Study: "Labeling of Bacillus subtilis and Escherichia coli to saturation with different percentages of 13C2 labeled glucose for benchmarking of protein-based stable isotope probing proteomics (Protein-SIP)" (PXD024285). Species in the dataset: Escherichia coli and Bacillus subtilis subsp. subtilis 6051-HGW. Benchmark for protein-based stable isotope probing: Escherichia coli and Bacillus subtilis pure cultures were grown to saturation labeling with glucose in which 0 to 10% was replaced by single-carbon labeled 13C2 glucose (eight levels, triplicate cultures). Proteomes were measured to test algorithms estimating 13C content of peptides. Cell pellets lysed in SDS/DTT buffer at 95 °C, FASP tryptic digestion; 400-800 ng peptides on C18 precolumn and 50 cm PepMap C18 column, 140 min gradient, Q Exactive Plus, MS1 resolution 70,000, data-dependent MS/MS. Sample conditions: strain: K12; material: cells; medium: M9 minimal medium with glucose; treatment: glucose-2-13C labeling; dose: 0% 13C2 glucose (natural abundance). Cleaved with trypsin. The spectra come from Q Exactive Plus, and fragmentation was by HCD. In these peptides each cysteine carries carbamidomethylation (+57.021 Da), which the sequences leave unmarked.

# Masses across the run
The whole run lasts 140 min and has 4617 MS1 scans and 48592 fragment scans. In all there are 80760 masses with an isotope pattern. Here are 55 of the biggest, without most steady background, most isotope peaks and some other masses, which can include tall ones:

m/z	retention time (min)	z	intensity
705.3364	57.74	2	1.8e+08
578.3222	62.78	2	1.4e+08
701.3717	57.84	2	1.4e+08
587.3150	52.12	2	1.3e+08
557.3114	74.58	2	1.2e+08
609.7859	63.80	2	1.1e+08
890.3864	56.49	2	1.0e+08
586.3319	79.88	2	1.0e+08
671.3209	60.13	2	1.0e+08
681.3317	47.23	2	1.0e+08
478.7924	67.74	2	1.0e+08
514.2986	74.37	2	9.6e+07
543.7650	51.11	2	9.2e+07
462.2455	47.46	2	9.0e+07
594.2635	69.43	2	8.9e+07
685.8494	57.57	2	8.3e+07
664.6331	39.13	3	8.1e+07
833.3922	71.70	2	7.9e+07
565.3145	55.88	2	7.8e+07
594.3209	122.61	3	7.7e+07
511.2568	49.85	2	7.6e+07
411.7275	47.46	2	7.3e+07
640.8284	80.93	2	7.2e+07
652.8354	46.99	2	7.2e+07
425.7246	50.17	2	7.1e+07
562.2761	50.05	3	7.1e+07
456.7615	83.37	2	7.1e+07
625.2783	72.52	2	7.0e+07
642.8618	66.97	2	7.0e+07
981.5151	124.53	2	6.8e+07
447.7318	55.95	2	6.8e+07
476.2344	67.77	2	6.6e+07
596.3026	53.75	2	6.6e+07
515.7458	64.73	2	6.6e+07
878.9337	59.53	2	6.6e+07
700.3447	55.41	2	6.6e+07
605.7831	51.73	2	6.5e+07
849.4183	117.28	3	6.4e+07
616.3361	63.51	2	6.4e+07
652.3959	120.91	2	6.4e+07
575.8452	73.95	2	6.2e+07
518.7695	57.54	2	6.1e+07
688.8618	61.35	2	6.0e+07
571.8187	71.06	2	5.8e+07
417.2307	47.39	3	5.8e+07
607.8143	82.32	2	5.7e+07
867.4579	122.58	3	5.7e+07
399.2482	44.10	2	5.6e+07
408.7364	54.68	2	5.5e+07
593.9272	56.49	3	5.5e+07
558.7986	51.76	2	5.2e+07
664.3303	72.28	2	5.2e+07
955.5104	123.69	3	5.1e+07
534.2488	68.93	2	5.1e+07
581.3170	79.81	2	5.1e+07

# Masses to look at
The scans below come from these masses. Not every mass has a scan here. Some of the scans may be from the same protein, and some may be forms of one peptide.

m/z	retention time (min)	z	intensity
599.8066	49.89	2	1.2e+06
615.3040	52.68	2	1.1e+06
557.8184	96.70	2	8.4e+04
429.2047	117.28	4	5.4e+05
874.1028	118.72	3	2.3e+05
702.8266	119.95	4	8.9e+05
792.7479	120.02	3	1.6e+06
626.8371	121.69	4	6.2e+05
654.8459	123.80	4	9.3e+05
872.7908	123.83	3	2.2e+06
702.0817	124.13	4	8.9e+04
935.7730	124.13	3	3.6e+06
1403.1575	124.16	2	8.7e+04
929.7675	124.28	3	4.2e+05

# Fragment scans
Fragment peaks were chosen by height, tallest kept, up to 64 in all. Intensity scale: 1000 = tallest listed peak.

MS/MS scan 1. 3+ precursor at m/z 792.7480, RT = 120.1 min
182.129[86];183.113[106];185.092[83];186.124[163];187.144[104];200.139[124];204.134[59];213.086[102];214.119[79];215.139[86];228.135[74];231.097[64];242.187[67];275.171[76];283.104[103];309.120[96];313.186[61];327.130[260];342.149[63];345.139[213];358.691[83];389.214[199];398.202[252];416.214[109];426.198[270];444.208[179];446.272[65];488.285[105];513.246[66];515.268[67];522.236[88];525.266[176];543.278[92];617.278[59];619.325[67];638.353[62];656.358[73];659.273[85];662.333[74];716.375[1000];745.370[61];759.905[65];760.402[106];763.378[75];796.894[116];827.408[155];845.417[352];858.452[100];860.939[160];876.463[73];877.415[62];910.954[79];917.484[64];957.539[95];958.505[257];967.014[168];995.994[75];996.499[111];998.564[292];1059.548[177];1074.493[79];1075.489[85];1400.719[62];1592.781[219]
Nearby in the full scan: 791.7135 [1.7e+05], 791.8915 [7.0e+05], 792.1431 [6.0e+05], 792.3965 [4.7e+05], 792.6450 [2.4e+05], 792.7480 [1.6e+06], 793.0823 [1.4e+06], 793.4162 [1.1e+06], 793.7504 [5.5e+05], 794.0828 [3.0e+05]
Fragment assignments: 186.12 y2-H2O | 187.14 internal TI-CO | 204.13 y2 | 213.09 b2-H2O | 214.12 internal NV | 215.14 internal TI | 231.10 b2 | 242.19 internal LK | 275.17 y3 | 313.19 internal NVV | 327.13 b3-H2O | 345.14 b3 | 358.69 y7^2 | 389.21 y4 | 416.21 a4 | 426.20 b4-H2O | 444.21 b4 | 488.29 y5 | 513.25 internal PMVNA | 525.27 b5-H2O | 543.28 b5 | 619.33 y6 | 638.35 b6-H2O | 656.36 b6 | 716.38 y7 | 796.89 y15^2 | 827.41 y8-H2O | 845.42 y8 | 860.94 y16^2 | 917.48 y17^2 | 958.51 y9 | 967.01 y18^2 | 1059.55 y10 | 1400.72 b13-H2O | 1592.78 y15
Putative peptide: ETNVVLKPGMTFTIEPMVNAGK
Conf.: 99%
Source protein: Methionine aminopeptidase (map, P0AE20)

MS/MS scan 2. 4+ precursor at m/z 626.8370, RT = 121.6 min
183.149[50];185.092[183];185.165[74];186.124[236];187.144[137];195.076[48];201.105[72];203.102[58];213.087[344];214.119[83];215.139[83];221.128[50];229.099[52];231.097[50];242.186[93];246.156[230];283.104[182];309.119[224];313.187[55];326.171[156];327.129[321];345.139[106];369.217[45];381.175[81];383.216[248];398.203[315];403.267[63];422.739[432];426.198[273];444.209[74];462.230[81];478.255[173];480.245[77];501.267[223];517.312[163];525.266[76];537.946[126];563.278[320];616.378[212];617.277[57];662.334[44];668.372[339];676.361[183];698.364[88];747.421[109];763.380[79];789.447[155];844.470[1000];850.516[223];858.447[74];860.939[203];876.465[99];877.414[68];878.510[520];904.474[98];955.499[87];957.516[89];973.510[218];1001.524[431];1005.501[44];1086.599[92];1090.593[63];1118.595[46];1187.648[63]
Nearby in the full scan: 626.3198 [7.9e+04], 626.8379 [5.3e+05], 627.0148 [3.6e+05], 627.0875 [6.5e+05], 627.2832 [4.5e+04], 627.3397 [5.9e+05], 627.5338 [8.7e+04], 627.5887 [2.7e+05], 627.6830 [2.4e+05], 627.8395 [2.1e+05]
Compared with scan 1, the neutral mass is about 128.10 Da heavier. Shared peaks include scan 1's b2, b3 and b4. Shifted by that mass: scan 1's y3 to 403.27 (y4 here), y4 to 517.31 (y5 here), y5 to 616.38 (y6 here), y6 to 747.42 (y7 here), y7 to 844.47 (y8 here).
Fragment assignments: 203.10 a2 | 213.09 b2-H2O | 231.10 b2 | 313.19 internal NVV | 327.13 b3-H2O | 345.14 b3 | 403.27 y4 | 422.74 y8^2 | 426.20 b4-H2O | 444.21 b4 | 478.26 y9-H2O^2 | 517.31 y5 | 525.27 b5-H2O | 616.38 y6 | 747.42 y7 | 844.47 y8 | 860.94 y16^2 | 955.50 y9-H2O | 973.51 y9 | 1086.60 y10 | 1187.65 y11
Putative peptide: ETNVVLKPGMTFTIEPMVNAGKK
Conf.: 99%
Source protein: Methionine aminopeptidase (map, P0AE20)

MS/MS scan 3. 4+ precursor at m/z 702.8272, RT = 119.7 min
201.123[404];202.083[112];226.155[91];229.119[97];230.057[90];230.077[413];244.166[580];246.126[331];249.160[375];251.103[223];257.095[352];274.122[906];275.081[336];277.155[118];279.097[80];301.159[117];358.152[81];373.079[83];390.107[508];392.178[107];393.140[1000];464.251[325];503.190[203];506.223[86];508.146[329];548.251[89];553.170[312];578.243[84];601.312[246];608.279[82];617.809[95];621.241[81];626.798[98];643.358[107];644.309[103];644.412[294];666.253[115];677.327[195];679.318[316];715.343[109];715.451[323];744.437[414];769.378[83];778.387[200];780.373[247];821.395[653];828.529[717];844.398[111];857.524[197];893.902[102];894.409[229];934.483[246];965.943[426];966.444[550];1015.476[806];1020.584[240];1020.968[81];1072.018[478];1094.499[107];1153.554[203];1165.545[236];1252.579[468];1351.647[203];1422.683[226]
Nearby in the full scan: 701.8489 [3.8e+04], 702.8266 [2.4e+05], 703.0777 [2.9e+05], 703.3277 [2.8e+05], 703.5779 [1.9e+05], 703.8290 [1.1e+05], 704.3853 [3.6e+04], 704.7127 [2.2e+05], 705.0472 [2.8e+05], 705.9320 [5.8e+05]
Fragment assignments: 202.08 internal ND-CO | 226.16 y2-H2O | 230.08 internal ND | 244.17 y2 | 246.13 a2 | 249.16 internal YI-CO | 251.10 internal DY-CO | 274.12 b2 | 275.08 internal CN | 277.16 internal YI | 279.10 internal DY | 301.16 y5^2 | 358.15 internal GYH | 390.11 internal CND | 392.18 internal DYI | 393.14 internal NDY | 464.25 y4 | 503.19 b4 | 506.22 internal NDYI | 553.17 internal CNDY | 601.31 y5 | 626.80 y11^2 | 644.31 y17^3 | 666.25 b5 | 677.33 y18^3 | 769.38 y20^3 | 780.37 y14^2 | 821.40 y7 | 844.40 y15^2 | 934.48 y8 | 965.94 y17^2 | 966.44 y17^2 iso1 | 1015.48 y18^2 | 1072.02 y19^2 | 1094.50 y9 | 1153.55 y20^2 | 1165.55 y10 | 1252.58 y11 | 1351.65 y12 | 1422.68 y13
Putative peptide: ICNDYIVNEQHAVSACLGYHGYPK
Conf.: 99%
Source protein: Methionine aminopeptidase (map, P0AE20)

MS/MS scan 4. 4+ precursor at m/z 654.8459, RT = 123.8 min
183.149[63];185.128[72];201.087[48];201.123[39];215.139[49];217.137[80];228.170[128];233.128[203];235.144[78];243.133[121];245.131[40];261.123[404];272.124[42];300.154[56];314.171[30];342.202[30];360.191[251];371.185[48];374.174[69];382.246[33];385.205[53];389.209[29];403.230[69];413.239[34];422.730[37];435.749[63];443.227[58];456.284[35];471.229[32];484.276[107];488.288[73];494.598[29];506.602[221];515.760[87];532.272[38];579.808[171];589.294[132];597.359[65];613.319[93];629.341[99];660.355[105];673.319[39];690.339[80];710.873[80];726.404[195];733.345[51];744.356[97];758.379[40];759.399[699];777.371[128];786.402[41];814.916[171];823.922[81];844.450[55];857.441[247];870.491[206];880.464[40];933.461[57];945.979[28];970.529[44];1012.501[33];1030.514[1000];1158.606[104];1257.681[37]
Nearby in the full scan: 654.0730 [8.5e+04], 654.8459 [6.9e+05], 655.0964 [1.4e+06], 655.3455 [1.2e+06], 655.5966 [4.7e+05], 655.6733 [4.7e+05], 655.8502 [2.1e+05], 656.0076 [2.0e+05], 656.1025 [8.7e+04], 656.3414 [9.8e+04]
Fragment assignments: 185.13 b2 | 201.09 internal AE | 215.14 internal LE-CO | 217.14 internal MI-CO | 228.17 a3 | 233.13 internal PY-CO | 243.13 internal LE | 245.13 internal MI | 261.12 internal PY | 272.12 internal AAE | 300.15 internal AEV | 342.20 internal EVL | 360.19 internal PYV | 374.17 internal LEM | 382.25 internal VKPG | 385.21 b4 | 403.23 y3 | 413.24 internal AEVL | 456.28 a5 | 471.23 internal MIEP | 484.28 b5 | 488.29 internal PYVK | 506.60 y14^3 | 515.76 y10^2 | 532.27 y4 | 579.81 y11^2 | 589.29 y5 | 597.36 b6 | 629.34 y12^2 | 673.32 y6-NH3 | 690.34 y6 | 710.87 y13^2 | 726.40 b7 | 759.40 y14^2 | 777.37 y7 | 814.92 y15-H2O^2 | 823.92 y15^2 | 857.44 b8 | 880.46 y16^2 | 933.46 y9 | 945.98 y17^2 | 970.53 b9 | 1012.50 y10-H2O | 1030.51 y10 | 1158.61 y11 | 1257.68 y12
Putative peptide: LAAEVLEMIEPYVKPGVSTGELDR
Conf.: 99%
Source protein: Methionine aminopeptidase (map, P0AE20)

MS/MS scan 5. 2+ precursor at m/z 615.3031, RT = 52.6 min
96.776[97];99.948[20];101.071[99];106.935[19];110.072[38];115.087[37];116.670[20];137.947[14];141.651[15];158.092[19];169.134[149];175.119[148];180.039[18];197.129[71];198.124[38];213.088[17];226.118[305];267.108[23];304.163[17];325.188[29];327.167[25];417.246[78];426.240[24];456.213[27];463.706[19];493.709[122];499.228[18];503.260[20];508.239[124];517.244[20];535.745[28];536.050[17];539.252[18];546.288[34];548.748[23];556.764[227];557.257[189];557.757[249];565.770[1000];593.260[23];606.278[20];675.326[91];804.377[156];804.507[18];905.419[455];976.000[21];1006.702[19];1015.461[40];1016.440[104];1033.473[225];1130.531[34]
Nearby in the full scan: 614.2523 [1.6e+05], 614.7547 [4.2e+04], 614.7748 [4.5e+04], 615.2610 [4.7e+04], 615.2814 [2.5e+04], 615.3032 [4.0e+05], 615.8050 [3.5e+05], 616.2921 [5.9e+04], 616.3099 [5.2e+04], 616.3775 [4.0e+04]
Fragment assignments: 101.07 Q immonium | 158.09 y1-NH3 | 169.13 a2 | 175.12 y1 | 197.13 b2 | 198.12 internal PQ-CO | 226.12 internal PQ | 304.16 y2 | 325.19 b3 | 327.17 internal PQT | 417.25 y3 | 426.24 b4 | 508.24 y8-H2O^2 | 517.24 y8^2 | 546.29 y4 | 556.76 y9-H2O^2 | 557.26 y9-NH3^2 | 557.76 y9-NH3^2 iso1 | 565.77 y9^2 | 675.33 y5 | 804.38 y6 | 905.42 y7 | 1015.46 y8-H2O | 1033.47 y8 | 1130.53 y9
Putative peptide: VPQTEEELER
Conf.: 99%
Source protein: Probable acyltransferase FabY (fabY, P0ADQ4)

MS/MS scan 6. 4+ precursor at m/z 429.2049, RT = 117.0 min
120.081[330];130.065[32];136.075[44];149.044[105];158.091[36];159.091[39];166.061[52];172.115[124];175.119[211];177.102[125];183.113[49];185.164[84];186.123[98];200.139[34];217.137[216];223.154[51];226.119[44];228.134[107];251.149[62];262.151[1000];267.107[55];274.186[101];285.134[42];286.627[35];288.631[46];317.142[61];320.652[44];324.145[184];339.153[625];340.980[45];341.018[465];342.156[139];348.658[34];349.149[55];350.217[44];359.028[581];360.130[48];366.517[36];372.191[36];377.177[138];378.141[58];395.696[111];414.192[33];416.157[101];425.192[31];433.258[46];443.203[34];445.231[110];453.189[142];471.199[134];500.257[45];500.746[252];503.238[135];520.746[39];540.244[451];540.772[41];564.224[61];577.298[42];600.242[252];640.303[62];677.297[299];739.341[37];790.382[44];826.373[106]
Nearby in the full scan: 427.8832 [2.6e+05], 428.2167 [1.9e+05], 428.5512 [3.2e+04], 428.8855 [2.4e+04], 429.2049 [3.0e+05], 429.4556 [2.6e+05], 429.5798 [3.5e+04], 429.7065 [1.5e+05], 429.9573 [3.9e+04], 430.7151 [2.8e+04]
Fragment assignments: 120.08 F immonium | 136.08 Y immonium | 158.09 y1-NH3 | 175.12 y1 | 177.10 a2 | 200.14 internal QV-CO | 223.15 internal LH-CO | 226.12 internal PQ | 228.13 internal QV | 251.15 internal LH | 262.15 y2 | 267.11 internal HE | 285.13 internal FH | 324.15 b3-H2O | 339.15 y5^2 | 342.16 b3 | 349.15 b6^2 | 350.22 internal VLH | 372.19 y9^3 | 377.18 y3 | 395.70 y6^2 | 416.16 internal HYD | 443.20 a4 | 445.23 y7^2 | 453.19 b4-H2O | 471.20 b4 | 500.26 y8-H2O^2 | 500.75 y8-NH3^2 | 540.24 y4 | 600.24 b5 | 677.30 y5 | 790.38 y6
Putative peptide: GFHEEPQVLHYDSR
Conf.: 99%
Source protein: Methionine aminopeptidase (map, P0AE20)

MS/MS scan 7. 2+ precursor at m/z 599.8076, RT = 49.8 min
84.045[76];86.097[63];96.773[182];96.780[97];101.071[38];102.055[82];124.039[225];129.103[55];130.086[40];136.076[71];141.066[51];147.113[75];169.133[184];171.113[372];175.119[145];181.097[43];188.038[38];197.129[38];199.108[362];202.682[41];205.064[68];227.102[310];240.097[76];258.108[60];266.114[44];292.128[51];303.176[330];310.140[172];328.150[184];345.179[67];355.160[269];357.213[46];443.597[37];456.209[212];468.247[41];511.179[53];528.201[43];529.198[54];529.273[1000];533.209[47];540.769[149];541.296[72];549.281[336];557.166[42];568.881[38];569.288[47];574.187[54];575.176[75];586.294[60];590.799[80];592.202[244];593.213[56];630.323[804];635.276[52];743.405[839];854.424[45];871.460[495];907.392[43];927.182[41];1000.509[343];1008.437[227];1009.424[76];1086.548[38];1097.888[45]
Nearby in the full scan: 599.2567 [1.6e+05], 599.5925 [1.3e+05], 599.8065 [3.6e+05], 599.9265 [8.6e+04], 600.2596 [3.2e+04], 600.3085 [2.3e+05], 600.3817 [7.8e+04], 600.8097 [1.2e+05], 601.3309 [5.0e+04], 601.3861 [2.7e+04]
Fragment assignments: 84.05 E-H2O immonium | 86.10 L/I immonium | 101.07 Q immonium | 102.06 E immonium | 171.11 a2 | 175.12 y1 | 181.10 b2-H2O | 199.11 b2 | 227.10 internal PE | 240.10 internal EQ-H2O | 258.11 internal EQ | 303.18 y2 | 310.14 b3-H2O | 328.15 b3 | 355.16 internal PEQ | 456.21 b4 | 468.25 internal PEQL | 529.27 y4 | 540.77 y9-NH3^2 | 541.30 a5 | 549.28 y9^2 | 569.29 b5 | 590.80 precursor-H2O^2 | 630.32 y5 | 743.41 y6 | 854.42 y7-NH3 | 871.46 y7 | 1000.51 y8
Putative peptide: TPEQLTPEQR
Conf.: 99%
Source protein: Cell division protein FtsN (ftsN, P29131)

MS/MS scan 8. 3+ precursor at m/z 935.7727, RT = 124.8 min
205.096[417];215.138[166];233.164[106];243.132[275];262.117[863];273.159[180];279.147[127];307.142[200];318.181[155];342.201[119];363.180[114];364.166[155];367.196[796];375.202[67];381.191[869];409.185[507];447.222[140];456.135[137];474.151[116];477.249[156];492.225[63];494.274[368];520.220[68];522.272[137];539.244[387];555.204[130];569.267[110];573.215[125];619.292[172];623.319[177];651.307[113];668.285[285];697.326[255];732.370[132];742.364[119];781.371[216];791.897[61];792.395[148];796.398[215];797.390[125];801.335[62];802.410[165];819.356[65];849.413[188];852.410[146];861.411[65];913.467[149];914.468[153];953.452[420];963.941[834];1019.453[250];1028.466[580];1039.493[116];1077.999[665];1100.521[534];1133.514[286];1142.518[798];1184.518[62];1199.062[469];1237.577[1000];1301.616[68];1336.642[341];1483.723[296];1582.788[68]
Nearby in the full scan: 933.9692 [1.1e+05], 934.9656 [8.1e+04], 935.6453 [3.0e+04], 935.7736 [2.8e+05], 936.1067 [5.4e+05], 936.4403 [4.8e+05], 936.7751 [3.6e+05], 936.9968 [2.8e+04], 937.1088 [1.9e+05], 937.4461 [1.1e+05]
Fragment assignments: 205.10 b2 | 215.14 internal IE-CO | 243.13 internal IE | 262.12 b3 | 318.18 internal GFI | 342.20 internal IEV | 367.20 y3 | 381.19 a4 | 409.19 b4 | 447.22 internal GFIE | 494.27 a5 | 522.27 b5 | 539.24 y5 | 619.29 y11^2 | 623.32 a6 | 651.31 b6 | 668.29 y6 | 732.37 b7-H2O | 742.36 y13^2 | 781.37 y7 | 791.90 y14^2 | 849.41 y15^2 | 852.41 y8 | 861.41 b8-H2O | 953.45 y9 | 963.94 y18^2 | 1019.45 y19-H2O^2 | 1028.47 y19^2 | 1078.00 y20^2 | 1100.52 y10 | 1133.51 y21-H2O^2 | 1142.52 y21^2 | 1199.06 y22^2 | 1237.58 y11 | 1336.64 y12 | 1483.72 y13 | 1582.79 y14
Putative peptide: GFGFIEVEGGDDVFVHFTAIEGDGYK
Conf.: 99%
Source protein: Cold shock protein CspD (cspD, P51777, Bacillus subtilis)

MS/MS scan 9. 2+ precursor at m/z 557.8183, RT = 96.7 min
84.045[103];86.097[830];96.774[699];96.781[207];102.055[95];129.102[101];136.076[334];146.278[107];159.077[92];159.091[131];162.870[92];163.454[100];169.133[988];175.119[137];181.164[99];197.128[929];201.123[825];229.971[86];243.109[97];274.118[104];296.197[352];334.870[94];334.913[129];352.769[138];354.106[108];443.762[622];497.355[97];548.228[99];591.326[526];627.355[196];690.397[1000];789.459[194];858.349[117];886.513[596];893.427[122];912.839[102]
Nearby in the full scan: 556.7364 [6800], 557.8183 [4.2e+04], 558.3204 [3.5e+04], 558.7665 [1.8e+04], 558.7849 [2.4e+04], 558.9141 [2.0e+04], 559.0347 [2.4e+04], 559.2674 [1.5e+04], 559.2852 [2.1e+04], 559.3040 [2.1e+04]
Fragment assignments: 86.10 L/I immonium | 169.13 internal PV-CO | 175.12 y1 | 197.13 internal PV | 201.12 a2 | 296.20 internal PVV | 443.76 y8^2 | 591.33 y5 | 690.40 y6 | 789.46 y7 | 886.51 y8
Putative peptide: DIPVVMLTAR
Conf.: 99%
Source protein: Phosphate regulon transcriptional regulatory protein PhoB (phoB, P0AFJ6)

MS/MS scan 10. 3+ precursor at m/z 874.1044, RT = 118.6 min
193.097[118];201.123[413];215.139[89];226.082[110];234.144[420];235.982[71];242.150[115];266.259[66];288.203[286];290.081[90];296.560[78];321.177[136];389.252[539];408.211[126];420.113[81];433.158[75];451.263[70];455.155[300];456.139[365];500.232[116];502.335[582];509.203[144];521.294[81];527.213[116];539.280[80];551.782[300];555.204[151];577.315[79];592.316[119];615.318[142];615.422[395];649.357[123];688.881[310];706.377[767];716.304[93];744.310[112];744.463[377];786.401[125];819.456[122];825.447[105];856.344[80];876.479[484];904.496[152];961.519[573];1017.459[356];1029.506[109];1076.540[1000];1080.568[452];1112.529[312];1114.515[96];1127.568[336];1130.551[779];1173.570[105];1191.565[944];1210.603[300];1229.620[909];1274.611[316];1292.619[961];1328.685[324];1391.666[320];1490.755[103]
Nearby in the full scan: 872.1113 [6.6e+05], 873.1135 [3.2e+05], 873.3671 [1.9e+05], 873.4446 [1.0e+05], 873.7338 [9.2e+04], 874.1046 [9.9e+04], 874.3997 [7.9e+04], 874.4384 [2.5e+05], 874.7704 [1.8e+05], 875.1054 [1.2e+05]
Fragment assignments: 201.12 b2 | 215.14 internal TI | 288.20 y2 | 290.08 internal CE | 389.25 y3 | 500.23 b9-H2O^2 | 502.34 y4 | 615.32 b11^2 | 615.42 y5 | 744.46 y6 | 904.50 y7 | 961.52 y8 | 1017.46 b9 | 1076.54 y9 | 1112.53 b10-H2O | 1130.55 b10 | 1173.57 y10-H2O | 1191.57 y10 | 1210.60 y21^2 | 1229.62 b11 | 1274.61 y11-H2O | 1292.62 y11 | 1328.69 b12 | 1490.76 y13
Putative peptide: SLSAQYEHTIVVTDN(deam)GCEILTLR
Conf.: 99%
Source protein: Methionine aminopeptidase (map, P0AE20)

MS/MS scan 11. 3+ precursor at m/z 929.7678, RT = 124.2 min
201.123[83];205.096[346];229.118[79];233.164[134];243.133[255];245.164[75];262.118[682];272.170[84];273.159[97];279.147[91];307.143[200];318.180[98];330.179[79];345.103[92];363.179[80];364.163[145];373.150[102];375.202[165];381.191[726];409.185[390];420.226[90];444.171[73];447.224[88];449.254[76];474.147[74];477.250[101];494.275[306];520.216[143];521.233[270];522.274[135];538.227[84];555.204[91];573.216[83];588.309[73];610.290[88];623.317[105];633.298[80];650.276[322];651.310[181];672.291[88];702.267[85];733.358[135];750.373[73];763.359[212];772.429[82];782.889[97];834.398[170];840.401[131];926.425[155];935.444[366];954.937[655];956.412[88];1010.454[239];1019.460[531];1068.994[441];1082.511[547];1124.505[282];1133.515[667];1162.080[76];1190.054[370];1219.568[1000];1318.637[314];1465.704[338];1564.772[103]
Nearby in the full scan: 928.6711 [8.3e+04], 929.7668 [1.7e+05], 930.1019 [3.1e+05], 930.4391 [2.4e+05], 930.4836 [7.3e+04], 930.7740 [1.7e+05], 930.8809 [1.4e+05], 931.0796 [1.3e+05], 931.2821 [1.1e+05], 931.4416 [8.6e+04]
Compared with scan 8, the neutral mass is about 18.01 Da lighter. Recurring here: scan 8's b2, b3, b4, b5 and b6. Shifted by that mass: that scan's y5 to 521.23, y6 to 650.28, y7 to 763.36, y8 to 834.40, y9 to 935.44.
Fragment assignments: 201.12 internal EV-CO | 205.10 b2 | 229.12 internal EV | 243.13 internal IE | 262.12 b3 | 318.18 internal GFI | 345.10 internal GGDD | 381.19 a4 | 409.19 b4 | 447.22 internal GFIE | 494.28 a5 | 521.23 y5 | 522.27 b5 | 610.29 y11^2 | 623.32 a6 | 633.30 b6-H2O | 650.28 y6 | 651.31 b6 | 733.36 y13^2 | 750.37 b7 | 763.36 y7 | 782.89 y14^2 | 834.40 y8 | 840.40 y15^2 | 926.43 y17^2 | 935.44 y9 | 954.94 y18^2 | 1010.45 y19-H2O^2 | 1019.46 y19^2 | 1068.99 y20^2 | 1082.51 y10 | 1124.51 y21-H2O^2 | 1133.52 y21^2 | 1190.05 y22^2 | 1219.57 y11 | 1318.64 y12 | 1465.70 y13 | 1564.77 y14
Putative peptide: GFGFIEVEGGDDVFVHFTAIEGD(-h2o)GYK
Conf.: 85%
Source protein: Cold shock protein CspD (cspD, P51777, Bacillus subtilis)

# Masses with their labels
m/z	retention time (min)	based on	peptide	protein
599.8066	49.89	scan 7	TPEQLTPEQR	ftsN
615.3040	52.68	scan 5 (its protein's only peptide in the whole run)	VPQTEEELER	fabY (rests on one peptide)
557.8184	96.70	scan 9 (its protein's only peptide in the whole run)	DIPVVMLTAR	phoB (rests on one peptide)
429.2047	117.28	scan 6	GFHEEPQVLHYDSR	map
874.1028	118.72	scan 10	SLSAQYEHTIVVTDN(deam)GCEILTLR	map
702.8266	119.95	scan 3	ICNDYIVNEQHAVSACLGYHGYPK	map
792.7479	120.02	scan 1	ETNVVLKPGMTFTIEPMVNAGK	map
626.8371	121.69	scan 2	ETNVVLKPGMTFTIEPMVNAGKK	map
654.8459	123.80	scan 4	LAAEVLEMIEPYVKPGVSTGELDR	map
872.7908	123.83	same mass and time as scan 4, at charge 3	LAAEVLEMIEPYVKPGVSTGELDR	map
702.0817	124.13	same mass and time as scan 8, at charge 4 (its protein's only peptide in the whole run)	GFGFIEVEGGDDVFVHFTAIEGDGYK	cspD (rests on one peptide)
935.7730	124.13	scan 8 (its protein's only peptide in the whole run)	GFGFIEVEGGDDVFVHFTAIEGDGYK	cspD (rests on one peptide)
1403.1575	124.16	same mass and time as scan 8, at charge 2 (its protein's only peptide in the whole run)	GFGFIEVEGGDDVFVHFTAIEGDGYK	cspD (rests on one peptide)
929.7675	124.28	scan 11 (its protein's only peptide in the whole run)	GFGFIEVEGGDDVFVHFTAIEGD(-h2o)GYK	cspD (rests on one peptide)

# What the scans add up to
- Scans 1, 2, 3, 4, 6 and 10: 6 peptides of Methionine aminopeptidase (map, P0AE20). These scans cover residues 20-67, 176-212 and 229-251 of its 264 residues.